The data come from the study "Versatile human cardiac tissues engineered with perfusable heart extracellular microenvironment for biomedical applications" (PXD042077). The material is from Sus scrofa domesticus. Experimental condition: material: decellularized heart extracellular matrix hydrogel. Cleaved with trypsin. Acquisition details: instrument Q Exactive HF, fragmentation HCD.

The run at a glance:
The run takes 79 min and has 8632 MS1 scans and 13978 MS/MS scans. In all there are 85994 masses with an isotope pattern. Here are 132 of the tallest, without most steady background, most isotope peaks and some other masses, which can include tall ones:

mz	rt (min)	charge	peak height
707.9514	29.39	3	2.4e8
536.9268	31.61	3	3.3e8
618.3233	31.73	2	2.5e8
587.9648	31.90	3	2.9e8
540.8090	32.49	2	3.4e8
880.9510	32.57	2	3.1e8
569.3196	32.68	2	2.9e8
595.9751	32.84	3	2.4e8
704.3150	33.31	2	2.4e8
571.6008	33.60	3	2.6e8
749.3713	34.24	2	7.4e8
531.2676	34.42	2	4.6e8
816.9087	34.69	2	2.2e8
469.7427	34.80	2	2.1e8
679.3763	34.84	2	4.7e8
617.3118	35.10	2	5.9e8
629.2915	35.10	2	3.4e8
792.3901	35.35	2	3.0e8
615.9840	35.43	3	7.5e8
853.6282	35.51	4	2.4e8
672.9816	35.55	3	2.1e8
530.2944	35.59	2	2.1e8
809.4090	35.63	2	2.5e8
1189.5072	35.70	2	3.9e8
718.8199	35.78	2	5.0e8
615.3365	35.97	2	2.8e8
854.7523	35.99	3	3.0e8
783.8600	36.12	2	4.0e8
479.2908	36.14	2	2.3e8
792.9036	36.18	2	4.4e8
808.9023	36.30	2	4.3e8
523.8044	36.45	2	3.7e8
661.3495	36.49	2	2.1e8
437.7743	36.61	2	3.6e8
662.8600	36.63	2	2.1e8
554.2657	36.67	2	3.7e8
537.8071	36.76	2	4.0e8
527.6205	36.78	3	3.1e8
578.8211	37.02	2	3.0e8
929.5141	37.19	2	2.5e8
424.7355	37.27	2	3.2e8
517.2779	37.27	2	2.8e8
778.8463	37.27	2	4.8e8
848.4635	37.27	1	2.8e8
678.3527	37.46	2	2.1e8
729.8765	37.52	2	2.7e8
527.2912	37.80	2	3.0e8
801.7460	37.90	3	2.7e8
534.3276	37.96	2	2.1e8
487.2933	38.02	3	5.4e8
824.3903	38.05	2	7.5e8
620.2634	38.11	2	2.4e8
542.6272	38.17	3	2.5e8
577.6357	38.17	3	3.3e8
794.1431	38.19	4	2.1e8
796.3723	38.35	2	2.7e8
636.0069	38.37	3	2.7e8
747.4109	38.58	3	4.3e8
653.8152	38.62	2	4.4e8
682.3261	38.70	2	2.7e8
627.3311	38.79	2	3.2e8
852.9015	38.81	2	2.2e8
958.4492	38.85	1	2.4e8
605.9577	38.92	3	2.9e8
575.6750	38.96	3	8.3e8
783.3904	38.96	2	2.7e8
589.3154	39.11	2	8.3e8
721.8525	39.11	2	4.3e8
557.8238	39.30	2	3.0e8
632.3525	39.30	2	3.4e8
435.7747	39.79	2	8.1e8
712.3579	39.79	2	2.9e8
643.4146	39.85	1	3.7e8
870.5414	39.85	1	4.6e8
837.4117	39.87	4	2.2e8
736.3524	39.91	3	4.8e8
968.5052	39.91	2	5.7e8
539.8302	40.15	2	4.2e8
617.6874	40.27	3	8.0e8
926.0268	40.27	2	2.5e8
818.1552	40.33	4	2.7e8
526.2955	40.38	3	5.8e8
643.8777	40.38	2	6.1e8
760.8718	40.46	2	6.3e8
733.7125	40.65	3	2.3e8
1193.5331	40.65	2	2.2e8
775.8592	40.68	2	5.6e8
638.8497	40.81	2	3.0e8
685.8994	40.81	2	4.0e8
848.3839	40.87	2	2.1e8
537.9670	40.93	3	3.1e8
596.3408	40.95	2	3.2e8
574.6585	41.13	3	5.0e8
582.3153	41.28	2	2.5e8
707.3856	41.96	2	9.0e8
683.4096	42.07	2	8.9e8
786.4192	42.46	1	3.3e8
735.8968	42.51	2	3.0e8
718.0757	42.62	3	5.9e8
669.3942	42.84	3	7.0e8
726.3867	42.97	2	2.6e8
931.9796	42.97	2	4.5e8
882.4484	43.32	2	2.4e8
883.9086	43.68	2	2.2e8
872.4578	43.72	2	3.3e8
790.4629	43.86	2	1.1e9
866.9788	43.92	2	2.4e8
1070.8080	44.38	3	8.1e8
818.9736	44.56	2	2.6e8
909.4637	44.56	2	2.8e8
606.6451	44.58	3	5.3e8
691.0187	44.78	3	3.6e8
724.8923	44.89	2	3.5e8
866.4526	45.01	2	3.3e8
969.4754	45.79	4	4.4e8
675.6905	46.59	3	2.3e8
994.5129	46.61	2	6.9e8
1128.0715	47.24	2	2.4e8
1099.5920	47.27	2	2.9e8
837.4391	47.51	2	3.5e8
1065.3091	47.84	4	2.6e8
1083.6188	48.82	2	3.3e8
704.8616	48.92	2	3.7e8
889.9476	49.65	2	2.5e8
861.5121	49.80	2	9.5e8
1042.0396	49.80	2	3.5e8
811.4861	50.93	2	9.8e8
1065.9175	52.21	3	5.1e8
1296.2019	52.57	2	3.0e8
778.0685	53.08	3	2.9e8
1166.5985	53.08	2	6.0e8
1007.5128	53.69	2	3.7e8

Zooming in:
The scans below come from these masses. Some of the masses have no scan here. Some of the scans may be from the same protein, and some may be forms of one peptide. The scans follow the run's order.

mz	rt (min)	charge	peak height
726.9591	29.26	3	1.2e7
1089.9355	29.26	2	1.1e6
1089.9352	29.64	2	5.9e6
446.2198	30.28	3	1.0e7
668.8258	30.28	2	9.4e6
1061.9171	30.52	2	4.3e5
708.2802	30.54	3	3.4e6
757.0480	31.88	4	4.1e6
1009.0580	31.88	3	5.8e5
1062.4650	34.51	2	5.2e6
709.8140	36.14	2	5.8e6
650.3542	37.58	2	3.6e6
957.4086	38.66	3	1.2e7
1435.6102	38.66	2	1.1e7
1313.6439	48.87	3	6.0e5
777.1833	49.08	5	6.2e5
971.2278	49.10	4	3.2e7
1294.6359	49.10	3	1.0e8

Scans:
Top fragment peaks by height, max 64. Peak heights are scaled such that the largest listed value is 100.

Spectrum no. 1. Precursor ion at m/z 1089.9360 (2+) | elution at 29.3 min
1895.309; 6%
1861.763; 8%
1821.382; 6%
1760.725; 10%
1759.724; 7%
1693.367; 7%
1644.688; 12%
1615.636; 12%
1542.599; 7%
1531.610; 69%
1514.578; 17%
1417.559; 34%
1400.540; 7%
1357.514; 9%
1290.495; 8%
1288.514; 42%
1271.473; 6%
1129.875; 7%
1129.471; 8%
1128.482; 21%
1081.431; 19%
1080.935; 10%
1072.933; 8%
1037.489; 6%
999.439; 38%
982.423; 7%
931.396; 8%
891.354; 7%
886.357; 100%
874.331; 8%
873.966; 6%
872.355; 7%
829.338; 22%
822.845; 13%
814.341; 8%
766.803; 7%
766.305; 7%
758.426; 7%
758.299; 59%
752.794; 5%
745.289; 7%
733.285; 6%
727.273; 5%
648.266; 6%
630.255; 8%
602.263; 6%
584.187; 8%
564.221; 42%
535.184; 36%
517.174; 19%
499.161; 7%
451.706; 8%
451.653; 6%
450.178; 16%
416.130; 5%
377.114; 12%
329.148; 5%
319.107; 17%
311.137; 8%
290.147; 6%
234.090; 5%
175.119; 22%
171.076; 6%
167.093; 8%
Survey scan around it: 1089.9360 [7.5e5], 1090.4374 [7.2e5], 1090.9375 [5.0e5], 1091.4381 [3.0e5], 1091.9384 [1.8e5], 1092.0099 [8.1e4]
Candidate sequences:
#1 TGC[+57.0215]TDINEC[+57.0215]EIGAH[+57.0215]NC[+57.0215]DR, probability 0.90
From: Fibrillin-1 (FBN1, Q9TV36)
Annotation:
175.12 y1
290.15 y2
319.11 b3
377.11 internal C[+57.0215]TD
450.18 y3
517.17 b5-18
535.18 b5
564.22 y4
584.19 internal H[+57.0215]NC[+57.0215]D
630.26 b6-18
648.27 b6
745.29 b7-17
758.30 y5
766.31 y12^2
766.80 y12^2 isotope
814.34 y13-17^2
822.85 y13^2
829.34 y6
874.33 b8-17
886.36 y7
891.35 b8
982.42 y8-17
999.44 y8
1080.94 p-18^2
1081.43 p-17^2
1128.48 y9
1271.47 y10-17
1288.51 y10
1400.54 y11-17
1417.56 y11
1514.58 y12-17
1531.61 y12
1615.64 b14
1644.69 y13
1759.72 y14
1760.73 y14 isotope

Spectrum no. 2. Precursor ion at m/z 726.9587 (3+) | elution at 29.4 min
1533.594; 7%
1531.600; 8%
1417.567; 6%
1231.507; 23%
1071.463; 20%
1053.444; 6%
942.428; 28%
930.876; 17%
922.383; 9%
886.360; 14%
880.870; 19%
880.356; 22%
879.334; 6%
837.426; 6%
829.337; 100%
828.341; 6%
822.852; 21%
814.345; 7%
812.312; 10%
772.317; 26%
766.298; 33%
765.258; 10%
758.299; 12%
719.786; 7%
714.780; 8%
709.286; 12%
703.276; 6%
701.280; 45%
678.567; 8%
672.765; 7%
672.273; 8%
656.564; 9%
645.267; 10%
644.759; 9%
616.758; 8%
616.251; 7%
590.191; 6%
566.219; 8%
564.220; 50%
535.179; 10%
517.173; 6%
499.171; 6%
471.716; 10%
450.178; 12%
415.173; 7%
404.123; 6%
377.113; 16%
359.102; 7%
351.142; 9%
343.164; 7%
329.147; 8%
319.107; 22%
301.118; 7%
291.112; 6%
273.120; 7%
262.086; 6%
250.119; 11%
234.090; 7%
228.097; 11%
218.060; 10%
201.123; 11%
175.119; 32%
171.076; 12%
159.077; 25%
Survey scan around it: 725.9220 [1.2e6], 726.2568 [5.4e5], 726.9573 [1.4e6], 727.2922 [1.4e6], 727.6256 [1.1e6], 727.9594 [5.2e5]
The same neutral mass as scan 1, in a different charge state and at about the same time. A modification may sit on another residue here, which would move the fragments between the two sites. Recurring here: that scan's b5, y1, y3, y4, y11, y12, y12^2 and y13^2.
Candidate sequences:
#1 TGC[+57.0215]TDINE[+57.0215]C[+57.0215]EIGAHNC[+57.0215]DR, probability 0.90
From: Fibrillin-1 (FBN1, Q9TV36)
Annotation:
159.08 b2
175.12 y1
218.06 internal GC[+57.0215]
234.09 internal C[+57.0215]T-28
262.09 internal C[+57.0215]T
273.12 y2-17
291.11 a3
319.11 b3
343.16 internal DIN
351.14 y5^2
359.10 internal C[+57.0215]TD-18
377.11 internal C[+57.0215]TD
415.17 y7^2
450.18 y3
471.72 y8^2
517.17 b5-18
535.18 b5
564.22 y4
590.19 internal NE[+57.0215]C[+57.0215]E
616.25 y10^2
616.76 y10^2 isotope
701.28 y5
709.29 y11^2
766.30 y12^2
772.32 y6
812.31 y7-17
814.35 y13-17^2
822.85 y13^2
829.34 y7
880.36 y14^2
922.38 y15-17^2
930.88 y15^2
942.43 y8
1053.44 y9-18
1071.46 y9
1231.51 y10
1417.57 y11
1531.60 y12

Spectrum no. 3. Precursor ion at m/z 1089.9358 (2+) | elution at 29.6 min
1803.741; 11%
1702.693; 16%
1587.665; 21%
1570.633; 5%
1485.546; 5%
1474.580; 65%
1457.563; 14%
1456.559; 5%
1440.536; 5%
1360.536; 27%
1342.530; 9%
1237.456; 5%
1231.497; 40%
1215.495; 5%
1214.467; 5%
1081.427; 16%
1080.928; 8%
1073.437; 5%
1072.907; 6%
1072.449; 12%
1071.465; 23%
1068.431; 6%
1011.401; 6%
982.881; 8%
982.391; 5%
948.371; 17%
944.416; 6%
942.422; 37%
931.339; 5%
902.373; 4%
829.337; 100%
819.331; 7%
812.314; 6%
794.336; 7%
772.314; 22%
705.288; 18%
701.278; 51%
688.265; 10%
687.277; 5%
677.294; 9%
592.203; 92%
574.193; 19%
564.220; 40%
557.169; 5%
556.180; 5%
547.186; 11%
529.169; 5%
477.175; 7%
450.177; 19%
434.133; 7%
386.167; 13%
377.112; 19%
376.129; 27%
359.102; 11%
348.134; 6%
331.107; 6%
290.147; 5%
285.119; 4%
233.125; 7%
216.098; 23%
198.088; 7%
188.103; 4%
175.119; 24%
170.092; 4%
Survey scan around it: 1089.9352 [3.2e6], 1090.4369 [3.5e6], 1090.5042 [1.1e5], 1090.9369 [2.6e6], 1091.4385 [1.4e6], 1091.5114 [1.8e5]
Same precursor as scan 1 and at about the same time. A modification may sit on another residue here, which would move the fragments between the two sites. Recurring here: scan 1's y1, y2, y3 and y4.
Candidate sequences:
#1 [+57.0215]-TGC[+57.0215]TDINEC[+57.0215]EIGAHNC[+57.0215]DR, probability 0.65
#2 something unlisted, probability 0.35
From: Fibrillin-1 (FBN1, Q9TV36), if the peptide is right
Annotation:
175.12 y1
188.10 a2
198.09 b2-18
216.10 b2
290.15 y2
348.13 a3
359.10 internal C[+57.0215]TD-18
376.13 b3
377.11 internal C[+57.0215]TD
434.13 internal GC[+57.0215]TD
450.18 y3
477.18 b4
564.22 y4
574.19 b5-18
592.20 b5
677.29 a6
687.28 b6-18
701.28 y5
705.29 b6
772.31 y6
794.34 y13^2
812.31 y7-17
819.33 b7
829.34 y7
902.37 y15^2
931.34 b8-17
942.42 y8
948.37 b8
982.39 y16^2
1071.47 y9
1080.93 p-18^2
1081.43 p-17^2
1214.47 y10-17
1231.50 y10
1237.46 b10
1342.53 y11-18
1360.54 y11
1456.56 y12-18
1457.56 y12-17
1474.58 y12
1570.63 y13-17
1587.67 y13
1702.69 y14
1803.74 y15

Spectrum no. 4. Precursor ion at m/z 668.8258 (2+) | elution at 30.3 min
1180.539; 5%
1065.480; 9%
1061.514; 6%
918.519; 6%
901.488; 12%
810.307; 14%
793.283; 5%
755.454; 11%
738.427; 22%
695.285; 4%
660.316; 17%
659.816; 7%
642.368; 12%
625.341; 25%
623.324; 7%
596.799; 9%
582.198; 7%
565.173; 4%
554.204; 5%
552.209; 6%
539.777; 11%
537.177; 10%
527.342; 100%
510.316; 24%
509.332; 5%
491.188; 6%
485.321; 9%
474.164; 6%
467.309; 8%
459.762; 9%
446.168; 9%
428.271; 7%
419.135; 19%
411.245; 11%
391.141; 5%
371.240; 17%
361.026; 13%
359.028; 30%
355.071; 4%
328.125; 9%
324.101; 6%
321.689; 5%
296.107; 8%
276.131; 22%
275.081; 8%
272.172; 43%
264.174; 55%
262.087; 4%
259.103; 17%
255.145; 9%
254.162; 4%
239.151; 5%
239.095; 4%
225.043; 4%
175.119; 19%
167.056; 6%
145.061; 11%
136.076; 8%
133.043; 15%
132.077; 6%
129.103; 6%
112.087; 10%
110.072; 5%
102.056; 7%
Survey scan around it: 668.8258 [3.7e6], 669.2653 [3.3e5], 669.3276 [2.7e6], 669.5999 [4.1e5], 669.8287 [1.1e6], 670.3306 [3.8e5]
Candidate sequences:
#1 SGNC[+57.0215]YLDVRPR, probability 0.99
From: Fibrillin-1 (FBN1, Q9TV36)
Annotation:
112.09 Imm-R-17
133.04 Imm-C(cam)
136.08 Imm-Y
145.06 b2
175.12 y1
254.16 y2-18
255.15 y2-17
259.10 b3
272.17 y2
275.08 internal NC[+57.0215]
296.11 internal C[+57.0215]Y-28
321.69 y5^2
324.10 internal C[+57.0215]Y
391.14 a4
411.25 y3-17
419.14 b4
428.27 y3
459.76 y7^2
509.33 y4-18
510.32 y4-17
527.34 y4
539.78 y8^2
552.21 internal C[+57.0215]YLD
554.20 a5
565.17 b5-17
582.20 b5
596.80 y9^2
625.34 y5-17
642.37 y5
659.82 p-18^2
660.32 p-17^2
695.29 b6
738.43 y6-17
755.45 y6
793.28 b7-17
810.31 b7
901.49 y7-17
918.52 y7
1061.51 y8-17
1065.48 b9

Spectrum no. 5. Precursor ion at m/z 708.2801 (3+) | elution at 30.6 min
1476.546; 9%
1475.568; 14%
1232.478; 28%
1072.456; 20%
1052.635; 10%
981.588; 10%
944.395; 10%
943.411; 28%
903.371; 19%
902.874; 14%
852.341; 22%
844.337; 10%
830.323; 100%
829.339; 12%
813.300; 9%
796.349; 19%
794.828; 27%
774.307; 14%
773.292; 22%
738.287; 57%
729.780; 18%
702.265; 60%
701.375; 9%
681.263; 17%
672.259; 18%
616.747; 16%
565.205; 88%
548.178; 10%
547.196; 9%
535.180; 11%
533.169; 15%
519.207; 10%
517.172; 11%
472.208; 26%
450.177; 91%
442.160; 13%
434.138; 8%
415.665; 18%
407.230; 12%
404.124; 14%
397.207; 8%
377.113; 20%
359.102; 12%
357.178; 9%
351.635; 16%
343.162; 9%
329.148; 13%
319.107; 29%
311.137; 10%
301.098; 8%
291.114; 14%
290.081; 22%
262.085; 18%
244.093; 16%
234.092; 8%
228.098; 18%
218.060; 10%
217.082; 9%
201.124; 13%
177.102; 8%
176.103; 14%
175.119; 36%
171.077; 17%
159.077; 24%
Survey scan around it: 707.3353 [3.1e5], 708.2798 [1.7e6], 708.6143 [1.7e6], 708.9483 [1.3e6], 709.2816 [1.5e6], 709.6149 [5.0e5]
Against scan 2, this peptide measures about 56.04 Da lighter. Recurring here: that scan's b2, b3, b5, y1 and y3. Shifted by that mass, divided by the ion's charge: scan 2's y7 to 773.29 (y6 here), y11^2 to 681.26, y12 to 1475.57, y12^2 to 738.29, y13^2 to 794.83.
Candidate sequences:
#1 TGC[+57.0215]TDINEC[+57.0215]EIGAHN[+0.9840]C[+57.0215]DR, probability 0.99
From: Fibrillin-1 (FBN1, Q9TV36)
Annotation:
159.08 b2
175.12 y1
217.08 y3-17^2
218.06 internal GC[+57.0215]
234.09 internal C[+57.0215]T-28
244.09 internal NE
262.09 internal C[+57.0215]T
290.08 internal EC[+57.0215]
291.11 a3
301.10 b3-18
319.11 b3
343.16 internal DIN
351.64 y5^2
357.18 internal INE
359.10 internal C[+57.0215]TD-18
377.11 internal C[+57.0215]TD
404.12 internal NEC[+57.0215]
415.67 y7^2
434.14 internal GC[+57.0215]TD
450.18 y3
472.21 y8^2
517.17 b5-18
533.17 internal NEC[+57.0215]E
535.18 b5
547.20 y4-18
548.18 y4-17
565.21 y4
616.75 y10^2
672.26 y11-18^2
681.26 y11^2
702.27 y5
729.78 y12-17^2
738.29 y12^2
773.29 y6
794.83 y13^2
813.30 y7-17
830.32 y7
852.34 y14^2
902.87 y15^2
903.37 y15^2 isotope
943.41 y8
1072.46 y9
1232.48 y10
1475.57 y12

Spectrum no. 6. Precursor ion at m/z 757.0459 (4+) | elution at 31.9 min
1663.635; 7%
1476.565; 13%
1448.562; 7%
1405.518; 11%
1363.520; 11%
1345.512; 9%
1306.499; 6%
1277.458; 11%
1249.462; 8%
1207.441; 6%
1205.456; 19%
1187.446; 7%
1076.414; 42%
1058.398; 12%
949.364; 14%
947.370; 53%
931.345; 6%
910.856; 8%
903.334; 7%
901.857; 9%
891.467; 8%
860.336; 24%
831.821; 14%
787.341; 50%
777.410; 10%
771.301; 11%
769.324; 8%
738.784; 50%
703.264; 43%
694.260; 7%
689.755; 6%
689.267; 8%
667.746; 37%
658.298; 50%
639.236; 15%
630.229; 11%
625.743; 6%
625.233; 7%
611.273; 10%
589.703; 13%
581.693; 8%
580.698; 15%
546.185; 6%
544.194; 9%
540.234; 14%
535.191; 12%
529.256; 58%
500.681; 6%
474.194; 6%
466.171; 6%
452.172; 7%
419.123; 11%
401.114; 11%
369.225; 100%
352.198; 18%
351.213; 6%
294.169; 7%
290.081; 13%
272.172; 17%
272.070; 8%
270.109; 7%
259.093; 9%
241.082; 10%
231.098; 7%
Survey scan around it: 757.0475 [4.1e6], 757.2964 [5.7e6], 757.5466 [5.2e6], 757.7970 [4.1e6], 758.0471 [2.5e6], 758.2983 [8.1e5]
Candidate sequences:
#1 HRMDAC[+57.0215]C[+57.0215]C[+57.0215]SVGAAWGTEEC[+57.0215]EEC[+57.0215]PPR, probability 0.99
From: Fibrillin-1 (FBN1, Q9TV36)
Annotation:
231.10 internal TE
241.08 internal EE-18
259.09 internal EE
272.07 internal EC[+57.0215]-18
272.17 y2
290.08 internal EC[+57.0215]
294.17 b2
351.21 y3-18
352.20 y3-17
369.23 y3
401.11 internal EEC[+57.0215]-18
419.12 internal EEC[+57.0215]
466.17 b7^2
474.19 y7^2
529.26 y4
540.23 b4
546.19 b8^2
580.70 b9-18^2
589.70 b9^2
611.27 b5
630.23 b10-18^2
639.24 b10^2
658.30 y5
667.75 b11^2
694.26 b12-18^2
703.26 b12^2
738.78 b13^2
769.32 y6-18
771.30 b6
787.34 y6
831.82 b14^2
860.34 b15^2
901.86 b16-18^2
910.86 b16^2
947.37 y7
1058.40 y8-18
1076.41 y8
1187.45 y9-18
1205.46 y9
1249.46 a10
1277.46 b10
1306.50 y10
1345.51 y11-18
1363.52 y11
1405.52 b12
1448.56 a13
1476.57 b13

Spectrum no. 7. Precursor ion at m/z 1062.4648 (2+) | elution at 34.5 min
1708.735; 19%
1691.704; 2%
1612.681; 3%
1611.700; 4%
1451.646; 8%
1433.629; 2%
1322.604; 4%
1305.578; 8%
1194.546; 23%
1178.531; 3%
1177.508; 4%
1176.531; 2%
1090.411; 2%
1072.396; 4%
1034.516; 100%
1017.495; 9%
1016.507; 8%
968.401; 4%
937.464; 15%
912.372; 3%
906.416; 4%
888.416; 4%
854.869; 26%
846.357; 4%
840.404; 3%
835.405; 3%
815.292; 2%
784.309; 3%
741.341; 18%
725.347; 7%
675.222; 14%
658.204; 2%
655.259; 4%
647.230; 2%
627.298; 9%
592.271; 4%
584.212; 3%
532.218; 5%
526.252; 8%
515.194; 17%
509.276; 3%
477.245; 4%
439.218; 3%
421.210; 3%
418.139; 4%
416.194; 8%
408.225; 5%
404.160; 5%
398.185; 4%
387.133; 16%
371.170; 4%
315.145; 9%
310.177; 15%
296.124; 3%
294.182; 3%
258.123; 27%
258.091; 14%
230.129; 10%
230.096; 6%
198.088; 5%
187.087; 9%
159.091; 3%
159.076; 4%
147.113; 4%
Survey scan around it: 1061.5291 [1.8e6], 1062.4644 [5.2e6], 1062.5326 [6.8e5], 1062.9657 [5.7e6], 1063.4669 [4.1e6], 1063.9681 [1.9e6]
Candidate sequences:
#1 AWGTPC[+57.0215]EQC[+57.0215]PPVNTSEYK, probability 0.99
From: Fibrillin-1 (FBN1, Q9TV36)
Annotation:
147.11 y1
159.08 internal GT
159.09 Imm-W
230.10 internal PC[+57.0215]-28
230.13 a2
258.09 internal PC[+57.0215]
258.12 b2
294.18 internal PPV
310.18 y2
315.15 b3
387.13 internal PC[+57.0215]E
398.19 b4-18
408.23 internal PPVN
416.19 b4
418.14 internal C[+57.0215]EQ
421.21 y3-18
439.22 y3
509.28 internal PPVNT
515.19 internal PC[+57.0215]EQ
526.25 y4
627.30 y5
675.22 internal PC[+57.0215]EQC[+57.0215]
741.34 y6
784.31 b7-18
840.40 y7
846.36 y14-17^2
854.87 y14^2
912.37 b8-18
937.46 y8
1016.51 y9-18
1017.50 y9-17
1034.52 y9
1072.40 b9-18
1090.41 b9
1176.53 y10-18
1194.55 y10
1305.58 y11-17
1322.60 y11
1433.63 y12-18
1451.65 y12
1691.70 y14-17
1708.74 y14

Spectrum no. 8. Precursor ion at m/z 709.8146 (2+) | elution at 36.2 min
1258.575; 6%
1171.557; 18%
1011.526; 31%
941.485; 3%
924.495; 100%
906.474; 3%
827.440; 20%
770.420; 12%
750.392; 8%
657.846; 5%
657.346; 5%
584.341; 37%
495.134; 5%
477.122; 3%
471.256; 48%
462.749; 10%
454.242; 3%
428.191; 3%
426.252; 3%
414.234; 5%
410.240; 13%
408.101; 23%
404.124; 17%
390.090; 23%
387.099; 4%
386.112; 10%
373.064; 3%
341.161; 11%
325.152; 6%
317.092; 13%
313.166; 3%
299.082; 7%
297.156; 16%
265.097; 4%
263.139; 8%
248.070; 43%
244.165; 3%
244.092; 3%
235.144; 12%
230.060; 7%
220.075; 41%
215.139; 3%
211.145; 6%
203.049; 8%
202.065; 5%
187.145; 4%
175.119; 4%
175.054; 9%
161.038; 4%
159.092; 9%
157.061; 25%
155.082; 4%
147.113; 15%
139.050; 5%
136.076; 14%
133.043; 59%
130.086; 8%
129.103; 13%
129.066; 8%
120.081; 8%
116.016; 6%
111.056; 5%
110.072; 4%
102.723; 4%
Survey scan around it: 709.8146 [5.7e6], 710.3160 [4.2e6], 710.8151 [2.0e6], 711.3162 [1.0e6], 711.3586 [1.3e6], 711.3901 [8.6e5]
Candidate sequences:
#1 C[+57.0215]SC[+57.0215]SPGWIGD[-18.0106]GIK, probability 0.85
#2 something unlisted, probability 0.15
From: Fibrillin-1 (FBN1, Q9TV36)
Annotation:
129.10 y1-18
130.09 y1-17
133.04 a1
147.11 y1
155.08 internal PG
159.09 Imm-W
220.08 a2
230.06 b2-18
248.07 b2
325.15 internal IGD[-18.0106]G
341.16 internal PGW
390.09 b3-18
408.10 b3
414.23 y4
428.19 internal SPGW
454.24 y9-17^2
462.75 y9^2
471.26 y5
477.12 b4-18
495.13 b4
584.34 y6
770.42 y7
827.44 y8
924.50 y9
1011.53 y10
1171.56 y11

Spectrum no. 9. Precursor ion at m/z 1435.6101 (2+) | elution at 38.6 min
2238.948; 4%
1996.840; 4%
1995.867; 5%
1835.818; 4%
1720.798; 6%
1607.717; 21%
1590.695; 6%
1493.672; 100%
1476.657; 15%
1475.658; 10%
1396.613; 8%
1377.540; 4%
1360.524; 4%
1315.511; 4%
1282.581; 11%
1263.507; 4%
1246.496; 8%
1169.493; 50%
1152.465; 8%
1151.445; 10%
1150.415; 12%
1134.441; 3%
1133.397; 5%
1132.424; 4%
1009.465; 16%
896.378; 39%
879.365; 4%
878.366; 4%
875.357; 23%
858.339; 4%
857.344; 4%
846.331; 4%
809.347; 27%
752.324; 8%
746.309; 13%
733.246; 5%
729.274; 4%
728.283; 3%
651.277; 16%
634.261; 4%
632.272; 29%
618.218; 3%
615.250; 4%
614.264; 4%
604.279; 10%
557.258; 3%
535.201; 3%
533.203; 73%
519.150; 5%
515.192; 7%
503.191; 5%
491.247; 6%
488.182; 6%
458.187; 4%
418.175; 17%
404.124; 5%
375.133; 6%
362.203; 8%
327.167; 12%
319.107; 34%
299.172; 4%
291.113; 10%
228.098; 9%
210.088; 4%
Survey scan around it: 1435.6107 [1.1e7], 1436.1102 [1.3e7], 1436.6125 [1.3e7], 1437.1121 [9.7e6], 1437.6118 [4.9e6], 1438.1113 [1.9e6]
Candidate sequences:
#1 [+57.0215]-TC[+57.0215]VDVNEC[+57.0215]DLNPNIC[+57.0215]LSGTC[+57.0215]ENTK, probability 0.85
#2 something unlisted, probability 0.15
From: Fibrillin-1 (FBN1, Q9TV36)
Annotation:
291.11 a2
319.11 b2
362.20 y3
375.13 internal C[+57.0215]VD
404.12 internal NEC[+57.0215]
418.18 b3
458.19 internal DVNE
491.25 y4
503.19 internal VNEC[+57.0215]
515.19 b4-18
519.15 internal NEC[+57.0215]D
533.20 b4
604.28 a5
614.26 b5-18
632.27 b5
651.28 y5
746.31 b6
752.32 y6
809.35 y7
857.34 b7-18
858.34 b7-17
875.36 b7
878.37 y8-18
879.37 y8-18 isotope
896.38 y8
1009.47 y9
1133.40 b9-17
1150.42 b9
1152.47 y10-17
1169.49 y10
1263.51 b10
1282.58 y11
1360.52 b11-17
1377.54 b11
1396.61 y12
1475.66 y13-18
1476.66 y13-17
1493.67 y13
1590.70 y14-17
1607.72 y14
1720.80 y15
1835.82 y16
1995.87 y17
2238.95 y19

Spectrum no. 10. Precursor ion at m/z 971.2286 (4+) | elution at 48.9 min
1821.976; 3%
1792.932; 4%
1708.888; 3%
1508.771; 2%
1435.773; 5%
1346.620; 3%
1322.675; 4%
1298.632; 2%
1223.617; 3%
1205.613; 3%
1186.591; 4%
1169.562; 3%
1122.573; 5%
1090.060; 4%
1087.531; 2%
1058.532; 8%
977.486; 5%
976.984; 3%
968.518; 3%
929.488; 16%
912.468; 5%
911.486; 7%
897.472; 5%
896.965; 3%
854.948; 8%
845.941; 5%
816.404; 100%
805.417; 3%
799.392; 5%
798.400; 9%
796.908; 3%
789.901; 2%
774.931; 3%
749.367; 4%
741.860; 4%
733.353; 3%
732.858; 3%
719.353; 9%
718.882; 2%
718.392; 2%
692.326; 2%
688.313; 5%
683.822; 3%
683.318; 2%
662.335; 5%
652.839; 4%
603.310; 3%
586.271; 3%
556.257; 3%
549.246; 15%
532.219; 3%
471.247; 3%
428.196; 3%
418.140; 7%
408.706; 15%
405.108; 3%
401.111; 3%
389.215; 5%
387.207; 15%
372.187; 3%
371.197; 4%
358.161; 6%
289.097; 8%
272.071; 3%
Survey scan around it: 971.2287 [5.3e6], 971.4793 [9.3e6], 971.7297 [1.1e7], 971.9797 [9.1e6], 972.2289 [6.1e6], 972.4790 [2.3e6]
Candidate sequences:
#1 ILC[+57.0215]PGGEGFRPNPITVILEDIDEC[+57.0215]QELPGLC[+57.0215]QGGK, probability 0.99
From: Fibrillin-1 (FBN1, Q9TV36)
Annotation:
289.10 internal C[+57.0215]Q
358.16 internal LED
372.19 y4-17
387.21 b3
389.22 y4
405.11 internal DEC[+57.0215]
408.71 y8^2
418.14 internal EC[+57.0215]Q
428.20 internal LC[+57.0215]PG
471.25 internal ILED
532.22 y5-17
549.25 y5
556.26 internal PGLC[+57.0215]Q
662.34 y6
719.35 y7
805.42 b15^2
816.40 y8
845.94 b16-18^2
854.95 b16^2
911.49 b17^2
912.47 y9-17
929.49 y9
1058.53 y10
1087.53 b10
1090.06 b20^2
1169.56 y11-17
1186.59 y11
1298.63 b12
1346.62 y12
1508.77 b14
1708.89 b16
1821.98 b17

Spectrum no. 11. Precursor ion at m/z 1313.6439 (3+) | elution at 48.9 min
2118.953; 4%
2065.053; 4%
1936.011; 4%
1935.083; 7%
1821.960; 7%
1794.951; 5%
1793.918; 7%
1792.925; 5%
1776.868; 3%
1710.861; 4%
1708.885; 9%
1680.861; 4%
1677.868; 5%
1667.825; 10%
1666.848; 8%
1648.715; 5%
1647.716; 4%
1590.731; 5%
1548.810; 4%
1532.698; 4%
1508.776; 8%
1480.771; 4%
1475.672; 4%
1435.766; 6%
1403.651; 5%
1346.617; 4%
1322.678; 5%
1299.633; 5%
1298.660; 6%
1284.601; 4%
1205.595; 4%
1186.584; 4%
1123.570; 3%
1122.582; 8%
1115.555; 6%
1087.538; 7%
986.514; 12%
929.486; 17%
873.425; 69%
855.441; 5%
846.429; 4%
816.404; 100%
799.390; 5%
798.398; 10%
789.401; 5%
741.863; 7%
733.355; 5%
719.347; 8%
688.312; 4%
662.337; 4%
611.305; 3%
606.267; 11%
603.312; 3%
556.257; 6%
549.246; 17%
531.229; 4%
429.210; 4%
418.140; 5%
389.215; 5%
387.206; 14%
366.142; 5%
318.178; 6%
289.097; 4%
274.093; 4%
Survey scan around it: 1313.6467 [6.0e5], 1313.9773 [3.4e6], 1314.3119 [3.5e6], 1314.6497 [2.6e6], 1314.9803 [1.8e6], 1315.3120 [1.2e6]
Candidate sequences:
#1 ILC[+57.0215]PGGEGFRPNPITVILEDIDEC[+57.0215]QE[+57.0215]LPGLC[+57.0215]QGGK, probability 0.25
#2 ILC[+57.0215]PGGEGFRPNPITVILEDIDE[+57.0215]C[+57.0215]QELPGLC[+57.0215]QGGK, probability 0.10
#3 ILC[+57.0215]PGGEGFRPNPITVILEDID[+57.0215]EC[+57.0215]QELPGLC[+57.0215]QGGK, probability 0.05
#4 something unlisted, probability 0.60
From: Fibrillin-1 (FBN1, Q9TV36), if the peptide is right
Annotation (first sequence):
289.10 internal C[+57.0215]Q
387.21 b3
389.22 y4
418.14 internal EC[+57.0215]Q
549.25 y5
556.26 internal PGLC[+57.0215]Q
662.34 y6
719.35 y7
799.39 y8-17
816.40 y8
846.43 b16-17^2
929.49 y9
1087.54 b10
1115.56 y10
1403.65 y12
1480.77 a14
1508.78 b14
1532.70 y13
1647.72 y14
1648.72 y14 isotope
1708.89 b16
1776.87 y32^2
1821.96 b17
1935.08 b18

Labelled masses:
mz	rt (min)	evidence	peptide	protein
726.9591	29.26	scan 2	TGC[+57.0215]TDINE[+57.0215]C[+57.0215]EIGAHNC[+57.0215]DR	FBN1
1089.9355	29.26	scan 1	TGC[+57.0215]TDINEC[+57.0215]EIGAH[+57.0215]NC[+57.0215]DR	FBN1
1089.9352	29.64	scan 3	[+57.0215]-TGC[+57.0215]TDINEC[+57.0215]EIGAHNC[+57.0215]DR (uncertain)	FBN1, if the peptide is right
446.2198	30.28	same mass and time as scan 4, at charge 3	SGNC[+57.0215]YLDVRPR	FBN1
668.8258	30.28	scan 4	SGNC[+57.0215]YLDVRPR	FBN1
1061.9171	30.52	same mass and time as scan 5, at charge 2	TGC[+57.0215]TDINEC[+57.0215]EIGAHN[+0.9840]C[+57.0215]DR	FBN1
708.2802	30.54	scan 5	TGC[+57.0215]TDINEC[+57.0215]EIGAHN[+0.9840]C[+57.0215]DR	FBN1
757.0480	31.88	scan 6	HRMDAC[+57.0215]C[+57.0215]C[+57.0215]SVGAAWGTEEC[+57.0215]EEC[+57.0215]PPR	FBN1
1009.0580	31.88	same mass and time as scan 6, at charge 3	HRMDAC[+57.0215]C[+57.0215]C[+57.0215]SVGAAWGTEEC[+57.0215]EEC[+57.0215]PPR	FBN1
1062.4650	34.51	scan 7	AWGTPC[+57.0215]EQC[+57.0215]PPVNTSEYK	FBN1
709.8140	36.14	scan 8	C[+57.0215]SC[+57.0215]SPGWIGD[-18.0106]GIK	FBN1
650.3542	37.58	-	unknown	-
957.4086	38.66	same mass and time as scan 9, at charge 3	[+57.0215]-TC[+57.0215]VDVNEC[+57.0215]DLNPNIC[+57.0215]LSGTC[+57.0215]ENTK	FBN1
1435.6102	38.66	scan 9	[+57.0215]-TC[+57.0215]VDVNEC[+57.0215]DLNPNIC[+57.0215]LSGTC[+57.0215]ENTK	FBN1
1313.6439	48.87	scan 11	ILC[+57.0215]PGGEGFRPNPITVILEDIDEC[+57.0215]QE[+57.0215]LPGLC[+57.0215]QGGK (only a guess)	FBN1, if the peptide is right
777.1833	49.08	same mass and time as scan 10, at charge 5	ILC[+57.0215]PGGEGFRPNPITVILEDIDEC[+57.0215]QELPGLC[+57.0215]QGGK	FBN1
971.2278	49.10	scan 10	ILC[+57.0215]PGGEGFRPNPITVILEDIDEC[+57.0215]QELPGLC[+57.0215]QGGK	FBN1
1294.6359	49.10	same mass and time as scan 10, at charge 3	ILC[+57.0215]PGGEGFRPNPITVILEDIDEC[+57.0215]QELPGLC[+57.0215]QGGK	FBN1

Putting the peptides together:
- Scans 1, 2, 4, 5, 6, 7, 8, 9 and 10: 7 peptides of Fibrillin-1 (FBN1, Q9TV36). These scans cover residues 975-999, 1277-1300, 1318-1335, 1348-1360, 1531-1541 and 1569-1621 of its 2871 residues. Scans 3 and 11 may belong here too.